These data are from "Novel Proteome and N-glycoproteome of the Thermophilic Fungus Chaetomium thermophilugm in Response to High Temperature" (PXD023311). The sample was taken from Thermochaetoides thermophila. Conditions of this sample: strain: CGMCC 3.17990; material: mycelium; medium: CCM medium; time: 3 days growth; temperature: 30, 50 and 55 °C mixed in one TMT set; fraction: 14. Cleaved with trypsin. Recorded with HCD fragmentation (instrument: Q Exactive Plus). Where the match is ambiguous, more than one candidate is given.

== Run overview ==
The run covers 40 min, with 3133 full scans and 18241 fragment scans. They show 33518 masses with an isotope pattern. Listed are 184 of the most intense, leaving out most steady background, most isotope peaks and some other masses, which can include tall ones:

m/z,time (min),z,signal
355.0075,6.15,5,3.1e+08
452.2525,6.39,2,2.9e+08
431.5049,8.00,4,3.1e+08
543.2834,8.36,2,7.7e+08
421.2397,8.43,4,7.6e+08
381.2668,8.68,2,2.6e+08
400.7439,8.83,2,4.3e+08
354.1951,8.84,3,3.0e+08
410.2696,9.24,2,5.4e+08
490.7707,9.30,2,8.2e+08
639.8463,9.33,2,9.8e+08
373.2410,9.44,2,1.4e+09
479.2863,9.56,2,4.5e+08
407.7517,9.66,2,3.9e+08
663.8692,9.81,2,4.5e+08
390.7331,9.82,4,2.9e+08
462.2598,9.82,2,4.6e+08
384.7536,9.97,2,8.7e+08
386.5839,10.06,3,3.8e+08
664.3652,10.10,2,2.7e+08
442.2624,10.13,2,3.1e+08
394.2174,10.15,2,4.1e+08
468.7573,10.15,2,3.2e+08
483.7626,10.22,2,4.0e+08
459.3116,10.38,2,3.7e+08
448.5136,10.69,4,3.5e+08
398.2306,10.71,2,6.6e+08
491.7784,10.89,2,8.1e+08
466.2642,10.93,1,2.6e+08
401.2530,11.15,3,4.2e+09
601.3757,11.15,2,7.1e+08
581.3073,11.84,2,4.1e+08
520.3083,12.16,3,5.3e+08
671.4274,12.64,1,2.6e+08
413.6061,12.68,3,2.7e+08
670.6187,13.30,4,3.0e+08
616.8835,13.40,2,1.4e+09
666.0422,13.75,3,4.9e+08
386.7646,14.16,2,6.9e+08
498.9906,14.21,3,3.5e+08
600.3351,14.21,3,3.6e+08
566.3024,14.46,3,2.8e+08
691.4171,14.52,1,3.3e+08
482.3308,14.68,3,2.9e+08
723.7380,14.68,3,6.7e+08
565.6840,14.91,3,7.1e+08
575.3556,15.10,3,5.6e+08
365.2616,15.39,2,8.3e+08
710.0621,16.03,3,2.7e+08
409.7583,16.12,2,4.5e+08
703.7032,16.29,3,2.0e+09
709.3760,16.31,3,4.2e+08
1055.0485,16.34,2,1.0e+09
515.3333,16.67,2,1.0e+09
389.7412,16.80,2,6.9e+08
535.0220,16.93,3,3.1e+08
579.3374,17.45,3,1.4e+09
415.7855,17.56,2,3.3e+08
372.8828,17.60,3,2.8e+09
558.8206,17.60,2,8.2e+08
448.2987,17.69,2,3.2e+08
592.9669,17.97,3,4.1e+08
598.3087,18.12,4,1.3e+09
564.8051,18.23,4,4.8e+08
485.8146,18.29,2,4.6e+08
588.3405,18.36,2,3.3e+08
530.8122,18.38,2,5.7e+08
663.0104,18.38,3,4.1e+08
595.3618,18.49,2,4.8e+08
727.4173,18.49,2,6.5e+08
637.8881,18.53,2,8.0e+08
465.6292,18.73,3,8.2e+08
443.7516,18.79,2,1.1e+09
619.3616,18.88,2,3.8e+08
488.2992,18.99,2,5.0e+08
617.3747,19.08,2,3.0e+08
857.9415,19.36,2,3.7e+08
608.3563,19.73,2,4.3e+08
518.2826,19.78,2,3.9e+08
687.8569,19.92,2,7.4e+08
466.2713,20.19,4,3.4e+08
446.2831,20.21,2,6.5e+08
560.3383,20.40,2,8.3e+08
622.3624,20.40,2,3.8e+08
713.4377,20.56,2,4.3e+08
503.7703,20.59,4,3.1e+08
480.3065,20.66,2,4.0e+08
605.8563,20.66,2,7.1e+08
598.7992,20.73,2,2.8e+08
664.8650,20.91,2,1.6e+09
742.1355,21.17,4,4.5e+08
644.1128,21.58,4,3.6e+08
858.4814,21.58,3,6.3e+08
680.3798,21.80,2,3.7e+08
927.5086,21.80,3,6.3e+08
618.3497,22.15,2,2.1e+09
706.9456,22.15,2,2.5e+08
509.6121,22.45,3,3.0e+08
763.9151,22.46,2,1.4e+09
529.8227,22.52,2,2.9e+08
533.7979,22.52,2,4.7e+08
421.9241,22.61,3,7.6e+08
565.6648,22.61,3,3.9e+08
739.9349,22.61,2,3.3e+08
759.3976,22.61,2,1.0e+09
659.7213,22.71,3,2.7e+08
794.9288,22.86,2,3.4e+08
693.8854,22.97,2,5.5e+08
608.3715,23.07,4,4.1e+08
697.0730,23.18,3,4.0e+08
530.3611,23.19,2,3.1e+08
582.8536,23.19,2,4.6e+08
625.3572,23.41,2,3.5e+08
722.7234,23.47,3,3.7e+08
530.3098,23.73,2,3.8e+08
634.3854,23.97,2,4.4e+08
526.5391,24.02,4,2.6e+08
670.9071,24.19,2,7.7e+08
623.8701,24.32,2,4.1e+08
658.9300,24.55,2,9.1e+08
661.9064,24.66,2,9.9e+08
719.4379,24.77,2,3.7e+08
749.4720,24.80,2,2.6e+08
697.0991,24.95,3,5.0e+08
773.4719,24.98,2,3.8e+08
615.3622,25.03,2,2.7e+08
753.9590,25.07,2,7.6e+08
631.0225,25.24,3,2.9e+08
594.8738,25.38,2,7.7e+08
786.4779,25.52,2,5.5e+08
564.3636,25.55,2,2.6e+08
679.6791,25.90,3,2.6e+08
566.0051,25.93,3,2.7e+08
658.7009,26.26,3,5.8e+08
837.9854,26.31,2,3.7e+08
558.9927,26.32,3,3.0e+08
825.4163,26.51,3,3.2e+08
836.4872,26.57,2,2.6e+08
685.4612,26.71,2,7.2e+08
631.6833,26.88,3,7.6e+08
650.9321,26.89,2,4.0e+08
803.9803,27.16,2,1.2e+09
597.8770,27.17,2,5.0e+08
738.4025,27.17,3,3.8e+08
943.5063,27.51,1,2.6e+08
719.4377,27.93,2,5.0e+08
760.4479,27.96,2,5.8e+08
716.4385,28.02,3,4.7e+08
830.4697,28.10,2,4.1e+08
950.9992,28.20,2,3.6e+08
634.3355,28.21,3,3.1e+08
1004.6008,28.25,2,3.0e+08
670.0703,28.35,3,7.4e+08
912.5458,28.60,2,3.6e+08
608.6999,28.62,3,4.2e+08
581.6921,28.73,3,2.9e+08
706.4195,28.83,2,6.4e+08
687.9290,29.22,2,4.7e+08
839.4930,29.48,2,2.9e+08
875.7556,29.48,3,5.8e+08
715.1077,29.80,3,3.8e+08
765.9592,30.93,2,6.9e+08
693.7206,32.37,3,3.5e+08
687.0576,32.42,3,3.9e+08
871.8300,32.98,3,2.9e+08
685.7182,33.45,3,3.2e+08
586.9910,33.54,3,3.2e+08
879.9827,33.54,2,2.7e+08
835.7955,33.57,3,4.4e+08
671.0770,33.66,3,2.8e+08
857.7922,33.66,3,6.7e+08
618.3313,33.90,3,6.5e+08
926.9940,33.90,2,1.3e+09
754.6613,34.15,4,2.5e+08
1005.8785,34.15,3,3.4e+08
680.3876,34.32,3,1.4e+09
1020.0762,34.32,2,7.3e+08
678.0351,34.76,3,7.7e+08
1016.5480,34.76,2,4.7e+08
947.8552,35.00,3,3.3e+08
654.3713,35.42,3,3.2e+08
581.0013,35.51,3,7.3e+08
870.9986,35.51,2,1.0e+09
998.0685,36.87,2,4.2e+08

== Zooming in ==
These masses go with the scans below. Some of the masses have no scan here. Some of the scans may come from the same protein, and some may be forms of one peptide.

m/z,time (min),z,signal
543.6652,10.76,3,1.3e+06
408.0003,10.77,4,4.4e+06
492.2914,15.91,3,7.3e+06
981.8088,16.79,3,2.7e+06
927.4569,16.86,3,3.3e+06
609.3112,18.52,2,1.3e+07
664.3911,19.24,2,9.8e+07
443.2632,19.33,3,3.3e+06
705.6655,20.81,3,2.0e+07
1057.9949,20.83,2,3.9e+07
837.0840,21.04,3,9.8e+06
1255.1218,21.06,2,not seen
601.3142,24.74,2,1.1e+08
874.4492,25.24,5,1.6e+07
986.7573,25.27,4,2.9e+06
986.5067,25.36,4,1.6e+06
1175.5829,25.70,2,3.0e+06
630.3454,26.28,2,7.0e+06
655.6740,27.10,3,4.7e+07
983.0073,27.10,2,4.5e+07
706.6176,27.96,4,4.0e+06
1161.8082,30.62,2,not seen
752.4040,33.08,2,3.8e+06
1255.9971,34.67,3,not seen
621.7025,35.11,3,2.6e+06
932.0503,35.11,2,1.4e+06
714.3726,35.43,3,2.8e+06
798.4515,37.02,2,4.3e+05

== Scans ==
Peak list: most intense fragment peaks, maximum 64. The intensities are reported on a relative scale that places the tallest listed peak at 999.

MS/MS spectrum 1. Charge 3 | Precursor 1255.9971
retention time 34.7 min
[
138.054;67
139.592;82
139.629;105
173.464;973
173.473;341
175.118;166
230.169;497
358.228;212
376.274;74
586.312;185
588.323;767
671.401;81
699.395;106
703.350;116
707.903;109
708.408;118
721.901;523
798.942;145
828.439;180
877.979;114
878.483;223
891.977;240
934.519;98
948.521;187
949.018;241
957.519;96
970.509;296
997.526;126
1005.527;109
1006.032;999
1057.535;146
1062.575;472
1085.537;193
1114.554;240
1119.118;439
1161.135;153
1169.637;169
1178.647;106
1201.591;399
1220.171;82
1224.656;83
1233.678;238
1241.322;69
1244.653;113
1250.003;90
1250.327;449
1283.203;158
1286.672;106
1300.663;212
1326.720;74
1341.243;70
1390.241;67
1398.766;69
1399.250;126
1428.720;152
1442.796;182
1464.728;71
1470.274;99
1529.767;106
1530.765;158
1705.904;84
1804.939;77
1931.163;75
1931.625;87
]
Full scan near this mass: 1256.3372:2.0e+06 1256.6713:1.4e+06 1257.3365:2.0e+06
Identified fragments: 175.118 = y1 +R, 588.323 = y4 +WNL, 703.350 = y5 +D, 970.509 = y8 +PAV, 1057.535 = y9 +S, 1114.554 = y10 +G, 1201.591 = y11 +S, 1300.663 = y12 +V, 1428.720 = y13 +Q, 1529.767 = y14 +T, 358.228 = b1 +[+229.1629]-Q, 586.312 = b3 +NN, 699.395 = b4 +L, 828.439 = b5 +E, 1085.537 = b8 +GAE, 1442.796 = b9 +K[+229.1629], 721.901 = b9 2+, 798.942 = b11 2+ +PG, 891.977 = b12 2+ +W, 948.521 = b13 2+ +L, 1006.032 = b14 2+ +D, 1062.575 = b15 2+ +L, 1119.118 = b16 2+ +L, 1169.637 = b17 2+ +T, 1233.678 = b18 2+ +Q, 1283.203 = b19 2+ +V, 1326.720 = b20 2+ +S, 997.526 = b14-NH3 2+, 1161.135 = b17-NH3 2+, 1224.656 = b18-H2O 2+, 1390.241 = b22-NH3 2+, 671.401 = a4, 1250.003 = parent-H2O 3+, 1250.327 = parent-NH3 3+, 230.169 = tag ion, 949.018 = b13 2+ isotope, 1530.765 = y14 isotope
Candidates:
1) [+229.1629]-QNNLEGAEK[+229.1629]PGWLDLLTQVSGSPAVDWNLR (prob. 99%)
From: Uncharacterized protein (CTHT_0015440, G0S1Z9, Chaetomium thermophilum)

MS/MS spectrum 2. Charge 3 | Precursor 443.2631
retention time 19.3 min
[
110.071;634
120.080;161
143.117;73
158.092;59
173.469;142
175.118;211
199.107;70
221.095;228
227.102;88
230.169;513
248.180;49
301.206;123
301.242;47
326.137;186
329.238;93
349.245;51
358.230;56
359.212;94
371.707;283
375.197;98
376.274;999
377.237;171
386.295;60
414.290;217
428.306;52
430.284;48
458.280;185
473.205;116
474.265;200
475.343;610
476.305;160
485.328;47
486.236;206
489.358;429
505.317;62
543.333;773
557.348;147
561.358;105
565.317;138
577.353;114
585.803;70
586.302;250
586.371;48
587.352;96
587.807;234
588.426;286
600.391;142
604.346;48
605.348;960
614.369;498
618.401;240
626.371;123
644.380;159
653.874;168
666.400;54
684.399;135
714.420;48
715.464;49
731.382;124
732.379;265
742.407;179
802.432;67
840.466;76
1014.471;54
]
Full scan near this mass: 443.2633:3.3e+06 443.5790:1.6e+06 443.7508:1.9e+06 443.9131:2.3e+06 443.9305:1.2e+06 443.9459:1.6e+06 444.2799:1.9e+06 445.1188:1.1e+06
Identified fragments: 175.118 = y1 +R, 375.197 = y3 +AE, 474.265 = y4 +V, 587.352 = y5 +L, 684.399 = y6 +P, 359.212 = b1 +[+229.1629]-E, 458.280 = b2 +V, 557.348 = b3 +V, 644.380 = b4 +S, 158.092 = y1-NH3, 626.371 = b4-H2O, 430.284 = a2, 230.169 = tag ion
Candidates:
1) [+229.1629]-EVVSPLVAER (prob. 90%)
From: Eukaryotic translation initiation factor 3 subunit G (TIF35, G0S5V8, Chaetomium thermophilum)

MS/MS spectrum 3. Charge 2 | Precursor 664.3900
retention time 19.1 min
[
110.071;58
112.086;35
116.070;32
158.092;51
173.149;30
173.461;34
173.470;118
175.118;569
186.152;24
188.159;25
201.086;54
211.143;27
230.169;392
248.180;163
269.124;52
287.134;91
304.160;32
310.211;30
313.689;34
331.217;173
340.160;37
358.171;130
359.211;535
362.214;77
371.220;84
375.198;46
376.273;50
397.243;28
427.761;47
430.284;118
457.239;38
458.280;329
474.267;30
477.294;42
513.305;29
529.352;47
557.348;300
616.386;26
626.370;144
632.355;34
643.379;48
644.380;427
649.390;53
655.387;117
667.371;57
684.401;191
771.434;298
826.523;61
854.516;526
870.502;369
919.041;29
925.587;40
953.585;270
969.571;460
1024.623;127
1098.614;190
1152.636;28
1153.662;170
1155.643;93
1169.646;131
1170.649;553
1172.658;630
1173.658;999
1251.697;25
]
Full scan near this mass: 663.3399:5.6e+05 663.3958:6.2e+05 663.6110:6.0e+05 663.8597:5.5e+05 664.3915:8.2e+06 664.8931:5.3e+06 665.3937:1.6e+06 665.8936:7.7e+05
Same neutral mass as scan 2, at another charge and at about the same time. Recurring here: that scan's b1, b2, b3, b4, y1, y3, y4 and y6.
Identified fragments: 175.118 = y1 +R, 304.160 = y2 +E, 375.198 = y3 +A, 474.267 = y4 +V, 684.401 = y6 +PL, 771.434 = y7 +S, 870.502 = y8 +V, 969.571 = y9 +V, 359.211 = b1 +[+229.1629]-E, 458.280 = b2 +V, 557.348 = b3 +V, 644.380 = b4 +S, 854.516 = b6 +PL, 953.585 = b7 +V, 1024.623 = b8 +A, 1153.662 = b9 +E, 158.092 = y1-NH3, 287.134 = y2-NH3, 358.171 = y3-NH3, 457.239 = y4-NH3, 667.371 = y6-NH3, 626.370 = b4-H2O, 331.217 = a1, 430.284 = a2, 529.352 = a3, 616.386 = a4, 826.523 = a6, 925.587 = a7, 655.387 = parent-H2O 2+, 201.086 = AE internal, 211.143 = PL internal, 310.211 = PLV internal, 397.243 = VSPL internal, 112.086 = immonium R-NH3, 230.169 = tag ion
Candidates:
1) [+229.1629]-EVVSPLVAER (prob. 99%)
From: Eukaryotic translation initiation factor 3 subunit G (TIF35, G0S5V8, Chaetomium thermophilum)

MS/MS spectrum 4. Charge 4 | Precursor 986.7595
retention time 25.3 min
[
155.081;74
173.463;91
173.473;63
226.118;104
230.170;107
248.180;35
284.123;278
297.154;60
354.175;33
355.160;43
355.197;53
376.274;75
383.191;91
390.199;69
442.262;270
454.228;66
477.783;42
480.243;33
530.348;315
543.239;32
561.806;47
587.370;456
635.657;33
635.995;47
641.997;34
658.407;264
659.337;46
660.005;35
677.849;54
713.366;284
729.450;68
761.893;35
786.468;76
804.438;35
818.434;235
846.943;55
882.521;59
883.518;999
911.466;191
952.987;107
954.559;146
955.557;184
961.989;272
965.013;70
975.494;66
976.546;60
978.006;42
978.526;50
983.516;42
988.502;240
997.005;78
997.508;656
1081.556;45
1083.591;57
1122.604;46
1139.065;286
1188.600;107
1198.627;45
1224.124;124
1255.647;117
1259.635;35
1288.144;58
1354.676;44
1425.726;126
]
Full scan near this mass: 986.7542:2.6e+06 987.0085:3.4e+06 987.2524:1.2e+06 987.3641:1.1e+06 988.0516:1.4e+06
Identified fragments: 376.274 = y1 +K[+229.1629], 530.348 = y3 +PG, 587.370 = y4 +G, 658.407 = y5 +A, 729.450 = y6 +A, 786.468 = y7 +G, 883.518 = y8 +P, 442.262 = y8 2+, 954.559 = y9 +A, 477.783 = y9 2+, 1083.591 = y10 +E, 1198.627 = y11 +D, 1255.647 = y12 +G, 390.199 = b1 +[+229.1629]-C[+57.0215], 1122.604 = b5, 561.806 = b5 2+, 1354.676 = b7 +TM, 677.849 = b7 2+, 1425.726 = b8 +A, 713.366 = b8 2+, 761.893 = b9 2+ +P, 818.434 = b10 2+ +I, 846.943 = b11 2+ +G, 911.466 = b12 2+ +E, 961.989 = b13 2+ +T, 997.508 = b14 2+ +A, 1081.556 = b16 2+ +PA, 1139.065 = b17 2+ +D, 1188.600 = b18 2+ +V, 1224.124 = b19 2+ +A, 1259.635 = b20 2+ +A, 1288.144 = b21 2+ +G, 952.987 = b13-H2O 2+, 988.502 = b14-H2O 2+, 155.081 = PG internal, 226.118 = APG internal, 284.123 = PAD internal, 297.154 = APGA internal, 354.175 = PGAAG internal, 355.160 = APAD internal, 383.191 = PADV internal, 454.228 = PADVA internal, 230.170 = tag ion, 955.557 = y9 isotope
Candidates:
1) [+229.1629]-C[+57.0215]PYK[+229.1629]DTMAPIGETAPADVAAGLGDEAPGAAGPGK[+229.1629] picked at isotope +1 (prob. 99%)
From: Eukaryotic translation initiation factor 3 subunit G (TIF35, G0S5V8, Chaetomium thermophilum)

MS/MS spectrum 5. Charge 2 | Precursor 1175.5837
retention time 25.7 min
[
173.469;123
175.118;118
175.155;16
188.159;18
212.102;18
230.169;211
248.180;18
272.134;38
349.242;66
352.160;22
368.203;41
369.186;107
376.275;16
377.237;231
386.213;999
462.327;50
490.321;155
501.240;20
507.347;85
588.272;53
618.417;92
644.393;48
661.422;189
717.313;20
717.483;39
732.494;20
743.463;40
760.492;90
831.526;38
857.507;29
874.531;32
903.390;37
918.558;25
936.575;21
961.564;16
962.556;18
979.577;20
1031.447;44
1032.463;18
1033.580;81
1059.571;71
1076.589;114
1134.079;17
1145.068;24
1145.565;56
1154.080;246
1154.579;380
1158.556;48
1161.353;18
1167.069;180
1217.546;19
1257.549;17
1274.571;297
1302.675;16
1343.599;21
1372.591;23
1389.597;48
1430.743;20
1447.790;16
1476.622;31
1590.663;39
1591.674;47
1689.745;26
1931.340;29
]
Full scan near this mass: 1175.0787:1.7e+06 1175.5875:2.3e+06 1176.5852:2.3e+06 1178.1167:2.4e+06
Identified fragments: no assignments
Candidates: unidentified

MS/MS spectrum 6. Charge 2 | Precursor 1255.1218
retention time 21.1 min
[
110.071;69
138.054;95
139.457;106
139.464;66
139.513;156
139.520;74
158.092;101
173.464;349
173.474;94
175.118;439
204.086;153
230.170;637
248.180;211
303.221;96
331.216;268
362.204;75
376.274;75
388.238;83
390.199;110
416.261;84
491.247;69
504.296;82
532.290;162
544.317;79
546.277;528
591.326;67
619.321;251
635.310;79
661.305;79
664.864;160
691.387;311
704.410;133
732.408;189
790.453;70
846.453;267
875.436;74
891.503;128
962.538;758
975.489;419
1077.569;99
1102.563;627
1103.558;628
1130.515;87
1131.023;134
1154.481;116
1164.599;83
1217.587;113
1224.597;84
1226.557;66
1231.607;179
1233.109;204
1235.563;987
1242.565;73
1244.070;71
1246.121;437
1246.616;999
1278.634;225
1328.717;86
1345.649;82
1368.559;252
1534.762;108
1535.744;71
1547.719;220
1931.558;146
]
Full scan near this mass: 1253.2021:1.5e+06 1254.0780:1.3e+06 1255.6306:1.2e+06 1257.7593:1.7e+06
Identified fragments: 175.118 = y1 +R, 416.261 = y3 +QI, 544.317 = y4 +Q, 691.387 = y5 +F, 790.453 = y6 +V, 891.503 = y7 +T, 962.538 = y8 +A, 1077.569 = y9 +D, 1164.599 = y10 +S, 1278.634 = y11 +N, 1534.762 = y13 +QQ, 331.216 = b1 +[+229.1629]-T, 388.238 = b2 +G, 532.290 = b4 +GS, 619.321 = b5 +S, 732.408 = b6 +L, 846.453 = b7 +N, 975.489 = b8 +E, 1103.558 = b9 +Q, 1231.607 = b10 +Q, 1345.649 = b11 +N, 1547.719 = b13 +SD, 158.092 = y1-NH3, 303.221 = a1, 504.296 = a4, 591.326 = a5, 704.410 = a6, 1246.121 = parent-H2O 2+, 1246.616 = parent-NH3 2+, 230.170 = tag ion
Candidates:
1) [+229.1629]-TGGSSLNEQQNSDATVFQQIR (prob. 99%)
From: Uncharacterized protein (CTHT_0015440, G0S1Z9, Chaetomium thermophilum)

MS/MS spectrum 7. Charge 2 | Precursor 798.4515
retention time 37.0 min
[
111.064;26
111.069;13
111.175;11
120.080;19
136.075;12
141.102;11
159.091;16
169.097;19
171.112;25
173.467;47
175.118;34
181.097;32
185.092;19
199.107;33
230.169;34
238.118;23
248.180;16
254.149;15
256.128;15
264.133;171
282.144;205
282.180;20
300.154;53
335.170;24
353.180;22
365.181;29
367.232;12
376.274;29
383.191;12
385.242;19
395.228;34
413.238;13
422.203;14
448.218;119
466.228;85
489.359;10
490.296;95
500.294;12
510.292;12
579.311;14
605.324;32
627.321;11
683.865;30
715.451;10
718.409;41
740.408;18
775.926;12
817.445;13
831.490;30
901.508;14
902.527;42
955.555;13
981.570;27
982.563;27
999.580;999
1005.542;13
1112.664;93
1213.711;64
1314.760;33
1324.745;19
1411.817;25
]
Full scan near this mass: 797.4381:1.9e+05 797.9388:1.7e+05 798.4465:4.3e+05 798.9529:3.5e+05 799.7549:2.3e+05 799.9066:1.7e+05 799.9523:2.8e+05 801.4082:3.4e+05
Identified fragments: 175.118 = y1 +R, 490.296 = y4 +TLT, 605.324 = y5 +D, 718.409 = y6 +L, 831.490 = y7 +L, 902.527 = y8 +A, 999.580 = y9 +P, 500.294 = y9 2+, 1112.664 = y10 +L, 1213.711 = y11 +T, 1314.760 = y12 +T, 1411.817 = y13 +P, 185.092 = b2 +[+42.0106]-AA, 282.144 = b3 +P, 383.191 = b4 +T, 981.570 = y9-H2O, 982.563 = y9-NH3, 264.133 = b3-H2O, 365.181 = b4-H2O, 466.228 = b5-H2O, 579.311 = b6-H2O, 254.149 = a3, 141.102 = AP-CO internal, 169.097 = AP internal, 171.112 = PT-CO internal, 181.097 = PT-H2O internal, 199.107 = PT internal, 282.180 = LPA internal, 300.154 = PTT internal, 413.238 = PTTL internal, 510.292 = PTTLP internal
Candidates:
1) [+42.0106]-AAPTTLPALLDTLTR (prob. 99%)
From: U3 small nucleolar ribonucleoprotein protein lcp5-like protein (CTHT_0037520, G0S7Z2, Chaetomium thermophilum)

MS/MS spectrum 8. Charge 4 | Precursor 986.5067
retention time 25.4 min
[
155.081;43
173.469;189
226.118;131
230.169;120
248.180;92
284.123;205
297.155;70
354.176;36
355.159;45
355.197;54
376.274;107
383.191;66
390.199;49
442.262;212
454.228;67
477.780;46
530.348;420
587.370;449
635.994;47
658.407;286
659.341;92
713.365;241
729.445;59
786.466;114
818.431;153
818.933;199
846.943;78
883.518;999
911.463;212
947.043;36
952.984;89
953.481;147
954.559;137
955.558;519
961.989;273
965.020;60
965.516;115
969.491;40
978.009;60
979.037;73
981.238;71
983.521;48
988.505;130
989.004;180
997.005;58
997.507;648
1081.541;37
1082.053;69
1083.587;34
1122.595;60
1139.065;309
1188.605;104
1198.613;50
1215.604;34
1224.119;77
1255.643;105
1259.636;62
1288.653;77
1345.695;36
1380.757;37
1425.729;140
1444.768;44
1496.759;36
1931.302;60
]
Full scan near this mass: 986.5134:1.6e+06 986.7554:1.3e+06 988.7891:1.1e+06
Identified fragments: 376.274 = y1 +K[+229.1629], 530.348 = y3 +PG, 587.370 = y4 +G, 658.407 = y5 +A, 729.445 = y6 +A, 786.466 = y7 +G, 883.518 = y8 +P, 442.262 = y8 2+, 954.559 = y9 +A, 477.780 = y9 2+, 1083.587 = y10 +E, 1198.613 = y11 +D, 1255.643 = y12 +G, 390.199 = b1 +[+229.1629]-C[+57.0215], 1122.595 = b5, 1425.729 = b8 +TMA, 713.365 = b8 2+, 818.431 = b10 2+ +PI, 846.943 = b11 2+ +G, 911.463 = b12 2+ +E, 961.989 = b13 2+ +T, 997.507 = b14 2+ +A, 1081.541 = b16 2+ +PA, 1139.065 = b17 2+ +D, 1188.605 = b18 2+ +V, 1224.119 = b19 2+ +A, 1259.636 = b20 2+ +A, 952.984 = b13-H2O 2+, 953.481 = b13-NH3 2+, 988.505 = b14-H2O 2+, 1215.604 = b19-NH3 2+, 155.081 = PG internal, 226.118 = APG internal, 284.123 = PAD internal, 297.155 = APGA internal, 354.176 = PGAAG internal, 355.159 = APAD internal, 383.191 = PADV internal, 454.228 = PADVA internal, 230.169 = tag ion, 818.933 = b10 2+ isotope, 989.004 = b14-H2O 2+ isotope
Candidates:
1) [+229.1629]-C[+57.0215]PYK[+229.1629]DTMAPIGETAPADVAAGLGDEAPGAAGPGK[+229.1629] (prob. 99%)
From: Eukaryotic translation initiation factor 3 subunit G (TIF35, G0S5V8, Chaetomium thermophilum)

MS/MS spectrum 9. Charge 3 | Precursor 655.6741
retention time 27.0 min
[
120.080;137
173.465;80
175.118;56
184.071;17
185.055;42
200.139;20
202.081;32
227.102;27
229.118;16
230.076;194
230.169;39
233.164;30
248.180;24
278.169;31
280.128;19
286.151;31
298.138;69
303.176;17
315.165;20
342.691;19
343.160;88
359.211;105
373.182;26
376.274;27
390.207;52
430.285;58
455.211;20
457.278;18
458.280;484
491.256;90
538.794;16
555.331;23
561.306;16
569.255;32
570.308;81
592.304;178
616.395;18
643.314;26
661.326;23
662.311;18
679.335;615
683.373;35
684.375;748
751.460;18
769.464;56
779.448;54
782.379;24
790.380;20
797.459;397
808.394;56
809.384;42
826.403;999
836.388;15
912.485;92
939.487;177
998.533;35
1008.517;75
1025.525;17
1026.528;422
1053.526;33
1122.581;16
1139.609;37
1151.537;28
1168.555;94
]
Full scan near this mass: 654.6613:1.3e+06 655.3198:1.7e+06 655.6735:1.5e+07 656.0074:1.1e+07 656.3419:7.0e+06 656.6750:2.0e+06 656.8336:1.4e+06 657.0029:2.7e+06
Identified fragments: 175.118 = y1 +R, 303.176 = y2 +Q, 390.207 = y3 +S, 491.256 = y4 +T, 592.304 = y5 +T, 679.335 = y6 +S, 826.403 = y7 +F, 939.487 = y8 +I, 1053.526 = y9 +N, 1168.555 = y10 +N[+0.9840], 359.211 = b1 +[+229.1629]-E, 458.280 = b2 +V, 555.331 = b3 +P, 684.375 = b4 +E, 797.459 = b5 +L, 912.485 = b6 +N[+0.9840], 1026.528 = b7 +N, 1139.609 = b8 +I, 286.151 = y2-NH3, 373.182 = y3-NH3, 661.326 = y6-H2O, 662.311 = y6-NH3, 808.394 = y7-H2O, 1151.537 = y10-NH3, 779.448 = b5-H2O, 1008.517 = b7-H2O, 1122.581 = b8-NH3, 430.285 = a2, 769.464 = a5, 998.533 = a7, 202.081 = N[+0.9840]N-CO internal, 227.102 = PE internal, 229.118 = LN[+0.9840] internal, 230.076 = N[+0.9840]N internal, 343.160 = LN[+0.9840]N internal, 455.211 = PELN[+0.9840] internal, 569.255 = PELN[+0.9840]N internal, 120.080 = immonium F, 230.169 = tag ion
Candidates:
1) [+229.1629]-EVPELN[+0.9840]NIFSTTSQR (prob. 98%)
From: nitric oxide dioxygenase (CTHT_0019520, G0S336, Chaetomium thermophilum)

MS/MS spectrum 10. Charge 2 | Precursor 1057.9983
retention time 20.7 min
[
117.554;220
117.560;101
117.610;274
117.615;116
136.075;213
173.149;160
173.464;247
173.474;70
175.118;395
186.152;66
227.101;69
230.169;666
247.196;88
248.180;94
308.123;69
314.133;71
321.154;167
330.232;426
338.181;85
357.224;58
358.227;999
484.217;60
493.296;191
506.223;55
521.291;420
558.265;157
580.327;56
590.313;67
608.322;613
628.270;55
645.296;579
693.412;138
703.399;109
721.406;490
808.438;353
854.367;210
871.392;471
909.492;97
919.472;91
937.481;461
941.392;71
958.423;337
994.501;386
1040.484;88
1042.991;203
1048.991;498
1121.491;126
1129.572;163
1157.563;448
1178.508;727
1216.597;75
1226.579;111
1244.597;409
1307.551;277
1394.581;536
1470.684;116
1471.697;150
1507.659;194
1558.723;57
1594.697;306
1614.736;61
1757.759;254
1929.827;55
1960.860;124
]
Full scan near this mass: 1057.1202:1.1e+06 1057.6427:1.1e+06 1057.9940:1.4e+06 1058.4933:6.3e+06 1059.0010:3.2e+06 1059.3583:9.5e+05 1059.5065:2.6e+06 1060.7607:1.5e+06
Identified fragments: 175.118 = y1 +R, 338.181 = y2 +Y, 558.265 = y4 +GY, 645.296 = y5 +S, 871.392 = y7 +PE, 958.423 = y8 +S, 1121.491 = y9 +Y, 1178.508 = y10 +G, 1307.551 = y11 +E, 1394.581 = y12 +S, 1507.659 = y13 +L, 1594.697 = y14 +S, 1757.759 = y15 +Y, 358.227 = b1 +[+229.1629]-Q, 521.291 = b2 +Y, 608.322 = b3 +S, 721.406 = b4 +L, 808.438 = b5 +S, 937.481 = b6 +E, 994.501 = b7 +G, 1157.563 = b8 +Y, 1244.597 = b9 +S, 1470.684 = b11 +PE, 1614.736 = b13 +SG, 321.154 = y2-NH3, 484.217 = y3-NH3, 628.270 = y5-NH3, 854.367 = y7-NH3, 941.392 = y8-NH3, 590.313 = b3-H2O, 703.399 = b4-H2O, 919.472 = b6-H2O, 1226.579 = b9-H2O, 330.232 = a1, 493.296 = a2, 580.327 = a3, 693.412 = a4, 1129.572 = a8, 1216.597 = a9, 1048.991 = parent-H2O 2+, 227.101 = PE internal, 308.123 = GYS internal, 314.133 = SPE internal, 136.075 = immonium Y, 230.169 = tag ion, 1471.697 = b11 isotope
Candidates:
1) [+229.1629]-QYSLSEGYSPESGYYR (prob. 99%)
From: nitric oxide dioxygenase (CTHT_0019520, G0S336, Chaetomium thermophilum)

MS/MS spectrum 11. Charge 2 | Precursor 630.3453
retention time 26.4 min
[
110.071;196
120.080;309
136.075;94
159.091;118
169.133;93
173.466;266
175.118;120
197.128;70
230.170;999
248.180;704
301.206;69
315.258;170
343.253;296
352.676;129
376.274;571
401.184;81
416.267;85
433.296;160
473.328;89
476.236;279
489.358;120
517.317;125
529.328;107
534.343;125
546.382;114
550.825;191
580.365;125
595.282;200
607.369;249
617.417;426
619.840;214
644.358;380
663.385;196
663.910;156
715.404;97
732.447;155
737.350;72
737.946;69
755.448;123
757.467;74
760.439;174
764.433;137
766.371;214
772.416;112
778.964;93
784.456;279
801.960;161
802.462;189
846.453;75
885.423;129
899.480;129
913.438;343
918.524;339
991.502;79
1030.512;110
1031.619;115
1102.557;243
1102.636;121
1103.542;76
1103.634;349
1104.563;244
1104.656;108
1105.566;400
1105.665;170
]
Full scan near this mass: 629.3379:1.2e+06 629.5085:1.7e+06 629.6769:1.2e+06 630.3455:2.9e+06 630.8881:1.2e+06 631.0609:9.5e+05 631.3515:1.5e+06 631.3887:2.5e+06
Identified fragments: 376.274 = y1 +K[+229.1629], 580.365 = y3 +GF, 784.456 = y5 +GF, 899.480 = y6 +D, 476.236 = b2 +[+229.1629]-MD, 737.350 = b5 +GFG, 120.080 = immonium F, 230.170 = tag ion
Candidates:
1) [+229.1629]-MDGFGFK[+229.1629] (prob. 90%)
From: Eukaryotic translation initiation factor 3 subunit G (TIF35, G0S5V8, Chaetomium thermophilum)
Probably co-isolated: [+229.1629]-LWDAGIK[+229.1629], 2+, precursor 630.89. Ions: 489.358 = y2, 529.328 = b2, 546.382 = y3, 617.417 = y4, 644.358 = b3, 732.447 = y5, 772.416 = b5, 918.524 = y6

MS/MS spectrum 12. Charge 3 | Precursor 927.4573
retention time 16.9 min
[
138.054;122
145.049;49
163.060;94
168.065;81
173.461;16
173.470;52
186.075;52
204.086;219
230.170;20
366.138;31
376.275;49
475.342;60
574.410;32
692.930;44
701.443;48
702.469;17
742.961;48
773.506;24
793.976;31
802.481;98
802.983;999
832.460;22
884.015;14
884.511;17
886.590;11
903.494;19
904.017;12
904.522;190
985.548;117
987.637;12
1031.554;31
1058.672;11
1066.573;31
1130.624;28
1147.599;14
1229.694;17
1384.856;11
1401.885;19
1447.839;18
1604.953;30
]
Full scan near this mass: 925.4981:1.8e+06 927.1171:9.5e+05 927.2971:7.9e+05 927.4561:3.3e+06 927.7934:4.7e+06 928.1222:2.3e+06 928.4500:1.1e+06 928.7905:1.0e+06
Identified fragments: 376.275 = y1 +K[+229.1629], 475.342 = y2 +V, 574.410 = y3 +V, 702.469 = y4 +Q, 773.506 = y5 +A, 886.590 = y6 +L, 987.637 = y7 +T, 1058.672 = y8 +A, 138.054 = ox HexNAc fragment, 168.065 = ox HexNAc-2H2O, 186.075 = ox HexNAc-H2O, 204.086 = ox HexNAc, 366.138 = ox HexHexNAc, 701.443 = Y0 2+, 802.983 = Y1 2+, 904.522 = Y2 2+, 985.548 = Y3 2+, 1066.573 = Y4 2+, 1147.599 = Y5 2+, 1401.885 = Y0, 1604.953 = Y1, 230.170 = tag ion
Candidates:
1) [+229.1629]-N[+1378.4757]ATLAQVVK[+229.1629] (prob. 90%)
From: Dipeptidase (CTHT_0029230, G0S835, Chaetomium thermophilum)

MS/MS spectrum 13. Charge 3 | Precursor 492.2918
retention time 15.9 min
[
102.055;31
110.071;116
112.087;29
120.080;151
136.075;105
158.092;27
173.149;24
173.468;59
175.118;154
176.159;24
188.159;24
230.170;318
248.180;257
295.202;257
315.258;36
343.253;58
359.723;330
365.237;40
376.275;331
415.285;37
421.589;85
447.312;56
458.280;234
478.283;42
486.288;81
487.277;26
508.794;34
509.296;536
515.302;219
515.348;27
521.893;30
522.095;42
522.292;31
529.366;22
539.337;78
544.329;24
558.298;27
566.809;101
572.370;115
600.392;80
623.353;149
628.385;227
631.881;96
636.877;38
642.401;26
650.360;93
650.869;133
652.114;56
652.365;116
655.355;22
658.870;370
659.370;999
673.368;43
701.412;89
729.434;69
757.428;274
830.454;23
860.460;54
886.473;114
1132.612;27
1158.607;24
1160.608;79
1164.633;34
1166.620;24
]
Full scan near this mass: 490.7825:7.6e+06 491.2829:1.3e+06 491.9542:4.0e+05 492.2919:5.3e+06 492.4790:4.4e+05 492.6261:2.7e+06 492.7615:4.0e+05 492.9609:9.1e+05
Identified fragments: 175.118 = y1 +R, 295.202 = y3 2+ +GK[+229.1629], 359.723 = y4 2+ +E, 509.296 = y7 2+ +GLE, 1132.612 = y8 +D, 566.809 = y8 2+, 343.253 = b1 +[+229.1629]-L, 458.280 = b2 +D, 515.302 = b3 +G, 628.385 = b4 +L, 757.428 = b5 +E, 886.473 = b6 +E, 158.092 = y1-NH3, 515.348 = y2-NH3, 572.370 = y3-NH3, 701.412 = y4-NH3, 830.454 = y5-NH3, 558.298 = y8-NH3 2+, 315.258 = a1, 600.392 = a4, 729.434 = a5, 486.288 = parent-H2O 3+, 415.285 = GK[+229.1629] internal, 544.329 = EGK[+229.1629] internal, 673.368 = EEGK[+229.1629] internal, 102.055 = immonium E, 112.087 = immonium R-NH3, 230.170 = tag ion
Candidates:
1) [+229.1629]-LDGLEEGK[+229.1629]R (prob. 99%)
From: Uncharacterized protein (CTHT_0005170, G0RY27, Chaetomium thermophilum)

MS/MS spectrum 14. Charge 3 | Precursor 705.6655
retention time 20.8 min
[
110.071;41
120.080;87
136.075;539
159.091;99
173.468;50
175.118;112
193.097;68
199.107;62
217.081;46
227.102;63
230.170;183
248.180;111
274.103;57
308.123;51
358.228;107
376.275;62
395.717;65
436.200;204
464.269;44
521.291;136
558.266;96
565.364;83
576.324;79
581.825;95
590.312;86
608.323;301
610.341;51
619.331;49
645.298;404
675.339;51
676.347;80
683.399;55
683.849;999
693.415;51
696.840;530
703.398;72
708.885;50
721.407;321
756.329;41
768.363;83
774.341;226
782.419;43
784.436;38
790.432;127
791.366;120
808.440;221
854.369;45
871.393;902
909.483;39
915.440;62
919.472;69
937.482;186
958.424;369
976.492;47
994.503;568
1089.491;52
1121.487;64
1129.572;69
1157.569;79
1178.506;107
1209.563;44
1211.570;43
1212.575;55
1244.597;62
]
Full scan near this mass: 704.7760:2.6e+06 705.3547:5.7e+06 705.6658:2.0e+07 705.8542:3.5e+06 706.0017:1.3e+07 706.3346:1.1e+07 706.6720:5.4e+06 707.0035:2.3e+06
The same neutral mass as scan 10, in a different charge state and at about the same time. Shared peaks include scan 10's b9, y1, y4, y5, y7, y8, y9 and y10.
Identified fragments: 175.118 = y1 +R, 558.266 = y4 +GYY, 645.298 = y5 +S, 774.341 = y6 +E, 871.393 = y7 +P, 436.200 = y7 2+, 958.424 = y8 +S, 1121.487 = y9 +Y, 1178.506 = y10 +G, 358.228 = b1 +[+229.1629]-Q, 521.291 = b2 +Y, 608.323 = b3 +S, 721.407 = b4 +L, 808.440 = b5 +S, 937.482 = b6 +E, 994.503 = b7 +G, 1157.569 = b8 +Y, 1244.597 = b9 +S, 756.329 = y6-H2O, 854.369 = y7-NH3, 590.312 = b3-H2O, 703.398 = b4-H2O, 790.432 = b5-H2O, 919.472 = b6-H2O, 976.492 = b7-H2O, 693.415 = a4, 909.483 = a6, 1129.572 = a8, 199.107 = PE-CO internal, 217.081 = SE internal, 227.102 = PE internal, 274.103 = SEG internal, 308.123 = GYS internal, 136.075 = immonium Y, 230.170 = tag ion
Candidates:
1) [+229.1629]-QYSLSEGYSPESGYYR (prob. 99%)
From: nitric oxide dioxygenase (CTHT_0019520, G0S336, Chaetomium thermophilum)

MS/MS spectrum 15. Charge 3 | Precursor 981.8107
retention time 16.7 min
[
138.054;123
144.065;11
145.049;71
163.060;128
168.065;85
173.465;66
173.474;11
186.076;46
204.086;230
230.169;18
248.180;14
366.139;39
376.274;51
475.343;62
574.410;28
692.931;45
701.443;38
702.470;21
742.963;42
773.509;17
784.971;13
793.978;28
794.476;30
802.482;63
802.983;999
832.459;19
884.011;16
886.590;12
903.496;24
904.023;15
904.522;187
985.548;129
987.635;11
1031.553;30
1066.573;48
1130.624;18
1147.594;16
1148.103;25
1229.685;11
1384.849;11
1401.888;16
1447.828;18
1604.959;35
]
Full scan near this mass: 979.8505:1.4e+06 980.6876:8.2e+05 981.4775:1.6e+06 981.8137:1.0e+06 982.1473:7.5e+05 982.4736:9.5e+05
Identified fragments: 376.274 = y1 +K[+229.1629], 475.343 = y2 +V, 574.410 = y3 +V, 702.470 = y4 +Q, 773.509 = y5 +A, 886.590 = y6 +L, 987.635 = y7 +T, 138.054 = ox HexNAc fragment, 144.065 = ox HexNAc fragment, 168.065 = ox HexNAc-2H2O, 186.076 = ox HexNAc-H2O, 204.086 = ox HexNAc, 366.139 = ox HexHexNAc, 701.443 = Y0 2+, 802.983 = Y1 2+, 904.522 = Y2 2+, 985.548 = Y3 2+, 1066.573 = Y4 2+, 1147.594 = Y5 2+, 1401.888 = Y0, 1604.959 = Y1, 230.169 = tag ion, 1148.103 = Y5 2+ isotope
Candidates:
1) [+229.1629]-N[+1540.5285]ATLAQVVK[+229.1629] picked at isotope +1 (prob. 90%)
From: Dipeptidase (CTHT_0029230, G0S835, Chaetomium thermophilum)

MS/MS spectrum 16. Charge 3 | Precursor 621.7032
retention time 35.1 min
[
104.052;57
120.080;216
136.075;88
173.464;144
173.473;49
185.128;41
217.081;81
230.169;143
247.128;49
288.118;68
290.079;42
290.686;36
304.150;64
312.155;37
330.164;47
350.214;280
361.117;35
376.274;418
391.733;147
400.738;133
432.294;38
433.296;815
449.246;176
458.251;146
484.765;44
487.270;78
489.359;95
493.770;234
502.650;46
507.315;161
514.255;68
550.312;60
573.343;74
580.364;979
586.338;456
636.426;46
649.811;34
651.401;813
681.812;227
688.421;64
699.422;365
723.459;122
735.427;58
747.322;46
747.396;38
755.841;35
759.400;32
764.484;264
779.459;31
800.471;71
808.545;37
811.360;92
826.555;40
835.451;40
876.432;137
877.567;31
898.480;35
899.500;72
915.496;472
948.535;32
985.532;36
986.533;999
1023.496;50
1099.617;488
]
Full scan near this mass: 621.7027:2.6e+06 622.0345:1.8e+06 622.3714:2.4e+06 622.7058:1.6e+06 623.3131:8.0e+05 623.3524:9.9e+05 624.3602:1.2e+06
Identified fragments: 376.274 = y1 +K[+229.1629], 433.296 = y2 +G, 580.364 = y3 +F, 290.686 = y3 2+, 651.401 = y4 +A, 764.484 = y5 +L, 877.567 = y6 +L, 487.270 = b2 +[+229.1629]-EQ, 586.338 = b3 +V, 699.422 = b4 +L, 800.471 = b5 +T, 915.496 = b6 +D, 986.533 = b7 +A, 1099.617 = b8 +L, 185.128 = AL internal, 217.081 = TD internal, 288.118 = TDA internal, 312.155 = LTD-H2O internal, 330.164 = LTD internal, 120.080 = immonium F, 230.169 = tag ion
Candidates:
1) [+229.1629]-EQVLTDALLAFGK[+229.1629] (prob. 99%)
From: Uncharacterized protein (CTHT_0033260, G0S5K3, Chaetomium thermophilum)

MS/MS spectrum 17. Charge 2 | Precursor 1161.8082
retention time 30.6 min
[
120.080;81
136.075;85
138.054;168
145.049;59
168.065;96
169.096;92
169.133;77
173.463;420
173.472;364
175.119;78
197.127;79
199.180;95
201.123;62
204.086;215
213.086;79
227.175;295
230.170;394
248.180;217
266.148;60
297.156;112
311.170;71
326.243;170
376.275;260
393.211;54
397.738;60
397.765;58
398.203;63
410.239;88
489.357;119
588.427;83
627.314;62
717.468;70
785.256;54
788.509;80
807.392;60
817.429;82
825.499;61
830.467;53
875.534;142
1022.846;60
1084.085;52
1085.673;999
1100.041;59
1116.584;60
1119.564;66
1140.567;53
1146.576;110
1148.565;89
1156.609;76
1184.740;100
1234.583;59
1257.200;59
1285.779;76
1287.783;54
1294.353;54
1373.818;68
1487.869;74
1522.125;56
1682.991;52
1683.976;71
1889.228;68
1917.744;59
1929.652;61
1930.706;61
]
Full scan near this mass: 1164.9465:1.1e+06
Identified fragments: no assignments
Candidates: unknown

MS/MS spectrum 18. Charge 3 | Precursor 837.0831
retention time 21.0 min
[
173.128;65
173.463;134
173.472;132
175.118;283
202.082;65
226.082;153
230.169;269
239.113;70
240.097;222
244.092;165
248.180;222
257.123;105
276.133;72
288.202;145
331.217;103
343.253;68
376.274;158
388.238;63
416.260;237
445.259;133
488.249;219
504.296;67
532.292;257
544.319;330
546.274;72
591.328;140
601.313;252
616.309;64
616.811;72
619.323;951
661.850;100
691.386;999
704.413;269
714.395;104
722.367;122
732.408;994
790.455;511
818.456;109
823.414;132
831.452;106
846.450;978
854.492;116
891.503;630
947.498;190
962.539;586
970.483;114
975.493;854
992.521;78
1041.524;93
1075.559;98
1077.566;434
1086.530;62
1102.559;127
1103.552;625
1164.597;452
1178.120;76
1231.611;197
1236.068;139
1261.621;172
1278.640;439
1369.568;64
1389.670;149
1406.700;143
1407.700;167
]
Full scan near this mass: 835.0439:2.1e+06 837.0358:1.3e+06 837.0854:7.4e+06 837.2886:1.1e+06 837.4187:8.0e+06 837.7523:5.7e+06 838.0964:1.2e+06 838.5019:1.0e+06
Same neutral mass as scan 6, in a different charge state and at about the same time. Shared peaks include that scan's y4, y5, y6, y7, y8, y9, y10 and y11.
Identified fragments: 175.118 = y1 +R, 288.202 = y2 +I, 416.260 = y3 +Q, 544.319 = y4 +Q, 691.386 = y5 +F, 790.455 = y6 +V, 891.503 = y7 +T, 962.539 = y8 +A, 1077.566 = y9 +D, 1164.597 = y10 +S, 1278.640 = y11 +N, 1406.700 = y12 +Q, 331.217 = b1 +[+229.1629]-T, 388.238 = b2 +G, 445.259 = b3 +G, 532.292 = b4 +S, 619.323 = b5 +S, 732.408 = b6 +L, 846.450 = b7 +N, 975.493 = b8 +E, 1103.552 = b9 +Q, 1231.611 = b10 +Q, 1261.621 = y11-NH3, 1389.670 = y12-NH3, 601.313 = b5-H2O, 714.395 = b6-H2O, 1086.530 = b9-NH3, 504.296 = a4, 591.328 = a5, 704.413 = a6, 818.456 = a7, 947.498 = a8, 1075.559 = a9, 202.082 = NS internal, 226.082 = NE-H2O internal, 244.092 = NE internal, 257.123 = QQ internal, 276.133 = FQ internal, 230.169 = tag ion, 1407.700 = y12 isotope
Candidates:
1) [+229.1629]-TGGSSLNEQQNSDATVFQQIR (prob. 99%)
From: Uncharacterized protein (CTHT_0015440, G0S1Z9, Chaetomium thermophilum)

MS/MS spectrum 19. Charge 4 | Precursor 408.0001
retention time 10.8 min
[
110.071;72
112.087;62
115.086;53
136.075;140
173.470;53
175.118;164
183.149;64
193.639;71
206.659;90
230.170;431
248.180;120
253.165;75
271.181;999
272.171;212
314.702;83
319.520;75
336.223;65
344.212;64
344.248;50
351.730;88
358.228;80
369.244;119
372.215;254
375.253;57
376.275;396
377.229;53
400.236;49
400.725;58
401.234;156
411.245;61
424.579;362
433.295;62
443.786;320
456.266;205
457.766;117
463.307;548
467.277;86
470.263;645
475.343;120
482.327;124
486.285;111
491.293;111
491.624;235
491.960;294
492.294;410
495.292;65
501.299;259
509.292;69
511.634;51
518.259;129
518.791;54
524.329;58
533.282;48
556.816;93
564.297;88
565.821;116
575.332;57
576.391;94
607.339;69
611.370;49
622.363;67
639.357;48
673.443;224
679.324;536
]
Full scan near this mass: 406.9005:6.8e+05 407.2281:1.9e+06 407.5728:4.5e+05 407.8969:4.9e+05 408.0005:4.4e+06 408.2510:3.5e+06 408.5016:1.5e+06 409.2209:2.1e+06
Identified fragments: 376.275 = y1 +K[+229.1629], 463.307 = y2 +S, 576.391 = y3 +L, 673.443 = y4 +P, 443.786 = y6 2+ +GR, 501.299 = y7 2+ +D, 565.821 = y8 2+ +E, 622.363 = y9 2+ +L, 193.639 = b1 2+ +[+229.1629]-R, 314.702 = b3 2+ +LE, 372.215 = b4 2+ +D, 400.725 = b5 2+ +G, 319.520 = b6 3+ +R, 492.294 = y7-H2O 2+, 556.816 = y8-H2O 2+, 482.327 = b2-NH3, 611.370 = b3-NH3, 470.263 = b6-NH3 2+, 518.791 = b7-NH3 2+, 575.332 = b8-NH3 2+, 112.087 = immonium R-NH3, 230.170 = tag ion
Candidates:
1) [+229.1629]-RLEDGRPLSK[+229.1629] (prob. 99%)
From: Autophagy-related protein (CTHT_0057390, G0SCI8, Chaetomium thermophilum)

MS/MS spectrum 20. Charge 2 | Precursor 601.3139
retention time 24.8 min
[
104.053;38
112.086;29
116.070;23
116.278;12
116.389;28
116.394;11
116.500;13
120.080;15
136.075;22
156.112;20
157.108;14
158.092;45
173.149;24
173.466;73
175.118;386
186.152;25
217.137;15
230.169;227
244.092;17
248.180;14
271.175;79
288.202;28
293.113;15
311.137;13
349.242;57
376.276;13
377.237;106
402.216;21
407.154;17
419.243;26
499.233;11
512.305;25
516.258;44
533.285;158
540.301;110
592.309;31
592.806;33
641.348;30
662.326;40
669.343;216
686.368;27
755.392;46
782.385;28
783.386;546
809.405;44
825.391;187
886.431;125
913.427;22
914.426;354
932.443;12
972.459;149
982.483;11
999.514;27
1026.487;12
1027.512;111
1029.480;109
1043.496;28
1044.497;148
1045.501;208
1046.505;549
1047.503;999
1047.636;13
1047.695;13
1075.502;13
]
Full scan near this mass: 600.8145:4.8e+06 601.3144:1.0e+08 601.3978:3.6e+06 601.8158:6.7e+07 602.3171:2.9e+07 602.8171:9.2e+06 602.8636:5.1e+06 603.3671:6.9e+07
Identified fragments: 175.118 = y1 +R, 288.202 = y2 +L, 419.243 = y3 +M, 533.285 = y4 +N, 662.326 = y5 +E, 825.391 = y6 +Y, 377.237 = b1 +[+229.1629]-F, 540.301 = b2 +Y, 669.343 = b3 +E, 783.386 = b4 +N, 914.426 = b5 +M, 1027.512 = b6 +L, 157.108 = y1-H2O, 158.092 = y1-NH3, 271.175 = y2-NH3, 402.216 = y3-NH3, 516.258 = y4-NH3, 349.242 = a1, 512.305 = a2, 641.348 = a3, 755.392 = a4, 886.431 = a5, 999.514 = a6, 592.309 = parent-H2O 2+, 592.806 = parent-NH3 2+, 244.092 = EN internal, 293.113 = YE internal, 407.154 = YEN internal, 104.053 = immonium M, 112.086 = immonium R-NH3, 120.080 = immonium F, 136.075 = immonium Y, 230.169 = tag ion
Candidates:
1) [+229.1629]-FYENMLR (prob. 99%)
From: nitric oxide dioxygenase (CTHT_0019520, G0S336, Chaetomium thermophilum)

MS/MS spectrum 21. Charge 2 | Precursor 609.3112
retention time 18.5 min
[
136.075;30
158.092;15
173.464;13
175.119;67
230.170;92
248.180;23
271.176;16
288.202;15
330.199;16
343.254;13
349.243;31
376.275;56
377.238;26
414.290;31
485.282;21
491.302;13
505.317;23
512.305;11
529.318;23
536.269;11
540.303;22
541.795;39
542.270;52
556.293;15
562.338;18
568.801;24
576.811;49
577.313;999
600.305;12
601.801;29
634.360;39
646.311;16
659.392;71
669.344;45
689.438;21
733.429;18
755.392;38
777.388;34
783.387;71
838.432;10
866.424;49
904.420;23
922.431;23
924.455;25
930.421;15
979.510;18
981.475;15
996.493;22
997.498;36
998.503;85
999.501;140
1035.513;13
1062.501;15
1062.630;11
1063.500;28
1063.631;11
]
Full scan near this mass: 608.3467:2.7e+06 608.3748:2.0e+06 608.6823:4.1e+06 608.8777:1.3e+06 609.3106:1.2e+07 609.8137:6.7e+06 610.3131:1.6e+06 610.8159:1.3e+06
Compared with scan 20, the neutral mass is about 15.99 Da heavier. Shared peaks include that scan's b1, b2, b3, b4, y1 and y2. Shifted by that mass: scan 20's b5 to 930.421.
Identified fragments: 175.119 = y1 +R, 288.202 = y2 +L, 377.238 = b1 +[+229.1629]-F, 540.303 = b2 +Y, 669.344 = b3 +E, 783.387 = b4 +N, 930.421 = b5 +M[+15.9949], 158.092 = y1-NH3, 271.176 = y2-NH3, 485.282 = y4-CH4SO, 777.388 = y6-CH4SO, 866.424 = b5-CH4SO, 979.510 = b6-CH4SO, 349.243 = a1, 512.305 = a2, 755.392 = a4, 577.313 = parent-CH4SO 2+, 600.305 = parent-H2O 2+, 136.075 = immonium Y, 230.170 = tag ion
Candidates:
1) [+229.1629]-FYENM[+15.9949]LR (prob. 90%)
From: nitric oxide dioxygenase (CTHT_0019520, G0S336, Chaetomium thermophilum)

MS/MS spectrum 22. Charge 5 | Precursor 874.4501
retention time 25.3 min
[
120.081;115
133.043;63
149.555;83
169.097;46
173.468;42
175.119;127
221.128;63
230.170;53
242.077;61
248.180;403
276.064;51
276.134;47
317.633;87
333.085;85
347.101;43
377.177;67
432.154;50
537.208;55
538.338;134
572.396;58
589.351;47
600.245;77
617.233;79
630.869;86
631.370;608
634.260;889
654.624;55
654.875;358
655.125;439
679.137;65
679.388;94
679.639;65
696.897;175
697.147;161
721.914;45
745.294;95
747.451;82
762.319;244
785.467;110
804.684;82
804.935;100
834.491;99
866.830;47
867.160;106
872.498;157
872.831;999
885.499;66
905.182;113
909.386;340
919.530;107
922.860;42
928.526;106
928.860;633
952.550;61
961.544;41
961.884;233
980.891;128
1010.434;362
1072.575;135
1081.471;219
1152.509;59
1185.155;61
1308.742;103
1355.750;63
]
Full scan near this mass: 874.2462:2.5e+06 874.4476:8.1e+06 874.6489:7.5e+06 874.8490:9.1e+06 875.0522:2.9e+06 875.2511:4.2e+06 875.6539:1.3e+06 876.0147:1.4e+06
Identified fragments: no assignments
Candidates: none found

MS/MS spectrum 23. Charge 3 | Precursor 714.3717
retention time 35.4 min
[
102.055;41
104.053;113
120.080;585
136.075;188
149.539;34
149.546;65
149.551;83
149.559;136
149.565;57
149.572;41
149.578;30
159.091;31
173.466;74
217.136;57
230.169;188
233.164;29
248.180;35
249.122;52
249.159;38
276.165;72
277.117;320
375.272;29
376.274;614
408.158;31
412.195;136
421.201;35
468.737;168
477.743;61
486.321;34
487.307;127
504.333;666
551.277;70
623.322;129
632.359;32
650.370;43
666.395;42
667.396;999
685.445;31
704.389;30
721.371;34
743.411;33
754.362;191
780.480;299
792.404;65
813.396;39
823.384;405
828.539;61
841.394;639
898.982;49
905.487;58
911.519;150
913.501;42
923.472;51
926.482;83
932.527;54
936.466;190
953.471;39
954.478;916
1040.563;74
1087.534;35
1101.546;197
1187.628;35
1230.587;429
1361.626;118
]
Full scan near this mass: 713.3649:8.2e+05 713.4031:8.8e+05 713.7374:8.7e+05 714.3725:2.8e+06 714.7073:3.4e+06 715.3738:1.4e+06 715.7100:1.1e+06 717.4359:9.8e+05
Identified fragments: 376.274 = y1 +K[+229.1629], 504.333 = y2 +Q, 667.396 = y3 +Y, 780.480 = y4 +L, 911.519 = y5 +M, 1040.563 = y6 +E, 1187.628 = y7 +F, 623.322 = b3 +[+229.1629]-YTE, 754.362 = b4 +M, 841.394 = b5 +S, 954.478 = b6 +I, 1101.546 = b7 +F, 1230.587 = b8 +E, 1361.626 = b9 +M, 486.321 = y2-H2O, 487.307 = y2-NH3, 650.370 = y3-NH3, 823.384 = b5-H2O, 936.466 = b6-H2O, 813.396 = a5, 926.482 = a6, 249.122 = FE-CO internal, 277.117 = FE internal, 408.158 = FEM internal, 102.055 = immonium E, 104.053 = immonium M, 120.080 = immonium F, 136.075 = immonium Y, 230.169 = tag ion
Candidates:
1) [+229.1629]-YTEMSIFEMLYQK[+229.1629] (prob. 99%)
From: Uncharacterized protein (CTHT_0015440, G0S1Z9, Chaetomium thermophilum)

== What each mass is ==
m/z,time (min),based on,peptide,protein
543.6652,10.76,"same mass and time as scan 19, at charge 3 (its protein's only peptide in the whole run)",[+229.1629]-RLEDGRPLSK[+229.1629],Autophagy-related protein (G0SCI8) (rests on one peptide)
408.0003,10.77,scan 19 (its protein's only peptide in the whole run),[+229.1629]-RLEDGRPLSK[+229.1629],Autophagy-related protein (G0SCI8) (rests on one peptide)
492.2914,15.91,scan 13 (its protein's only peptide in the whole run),[+229.1629]-LDGLEEGK[+229.1629]R,Uncharacterized protein (G0RY27) (rests on one peptide)
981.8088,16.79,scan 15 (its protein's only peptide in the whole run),[+229.1629]-N[+1540.5285]ATLAQVVK[+229.1629] picked at isotope +1,Dipeptidase (G0S835) (rests on one peptide)
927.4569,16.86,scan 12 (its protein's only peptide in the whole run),[+229.1629]-N[+1378.4757]ATLAQVVK[+229.1629],Dipeptidase (G0S835) (rests on one peptide)
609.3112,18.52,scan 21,[+229.1629]-FYENM[+15.9949]LR,nitric oxide dioxygenase (G0S336)
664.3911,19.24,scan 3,[+229.1629]-EVVSPLVAER,TIF35
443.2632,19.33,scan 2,[+229.1629]-EVVSPLVAER,TIF35
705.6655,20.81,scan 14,[+229.1629]-QYSLSEGYSPESGYYR,nitric oxide dioxygenase (G0S336)
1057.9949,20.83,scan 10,[+229.1629]-QYSLSEGYSPESGYYR,nitric oxide dioxygenase (G0S336)
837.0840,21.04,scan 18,[+229.1629]-TGGSSLNEQQNSDATVFQQIR,Uncharacterized protein (G0S1Z9)
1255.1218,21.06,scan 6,[+229.1629]-TGGSSLNEQQNSDATVFQQIR,Uncharacterized protein (G0S1Z9)
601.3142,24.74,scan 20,[+229.1629]-FYENMLR,nitric oxide dioxygenase (G0S336)
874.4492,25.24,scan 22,unknown,-
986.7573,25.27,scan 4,[+229.1629]-C[+57.0215]PYK[+229.1629]DTMAPIGETAPADVAAGLGDEAPGAAGPGK[+229.1629] picked at isotope +1,TIF35
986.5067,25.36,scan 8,[+229.1629]-C[+57.0215]PYK[+229.1629]DTMAPIGETAPADVAAGLGDEAPGAAGPGK[+229.1629],TIF35
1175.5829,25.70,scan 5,unknown,-
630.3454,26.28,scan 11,[+229.1629]-MDGFGFK[+229.1629],TIF35
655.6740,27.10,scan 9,[+229.1629]-EVPELN[+0.9840]NIFSTTSQR,nitric oxide dioxygenase (G0S336)
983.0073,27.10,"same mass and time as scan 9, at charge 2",[+229.1629]-EVPELN[+0.9840]NIFSTTSQR,nitric oxide dioxygenase (G0S336)
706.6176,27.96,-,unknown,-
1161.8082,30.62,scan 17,unknown,-
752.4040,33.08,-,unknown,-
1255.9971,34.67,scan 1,[+229.1629]-QNNLEGAEK[+229.1629]PGWLDLLTQVSGSPAVDWNLR,Uncharacterized protein (G0S1Z9)
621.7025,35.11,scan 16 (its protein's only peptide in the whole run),[+229.1629]-EQVLTDALLAFGK[+229.1629],Uncharacterized protein (G0S5K3) (rests on one peptide)
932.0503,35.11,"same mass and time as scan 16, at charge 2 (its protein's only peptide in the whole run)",[+229.1629]-EQVLTDALLAFGK[+229.1629],Uncharacterized protein (G0S5K3) (rests on one peptide)
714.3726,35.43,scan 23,[+229.1629]-YTEMSIFEMLYQK[+229.1629],Uncharacterized protein (G0S1Z9)
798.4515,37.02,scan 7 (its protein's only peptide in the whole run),[+42.0106]-AAPTTLPALLDTLTR,U3 small nucleolar ribonucleoprotein protein lcp5-like protein (G0S7Z2) (rests on one peptide)

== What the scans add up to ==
- Scans 1, 6, 18 and 23: 3 peptides of Uncharacterized protein (CTHT_0015440, G0S1Z9, Chaetomium thermophilum). These scans cover residues 49-78, 286-298 and 346-366 of its 1003 residues.
- Scans 2, 3, 4, 8 and 11: 3 peptides of Eukaryotic translation initiation factor 3 subunit G (TIF35, G0S5V8, Chaetomium thermophilum). These scans cover residues 62-71, 145-178 and 270-276 of its 289 residues.
- Scans 9, 10, 14, 20 and 21: 3 peptides of nitric oxide dioxygenase (CTHT_0019520, G0S336, Chaetomium thermophilum). These scans cover residues 31-52 and 209-224 of its 421 residues.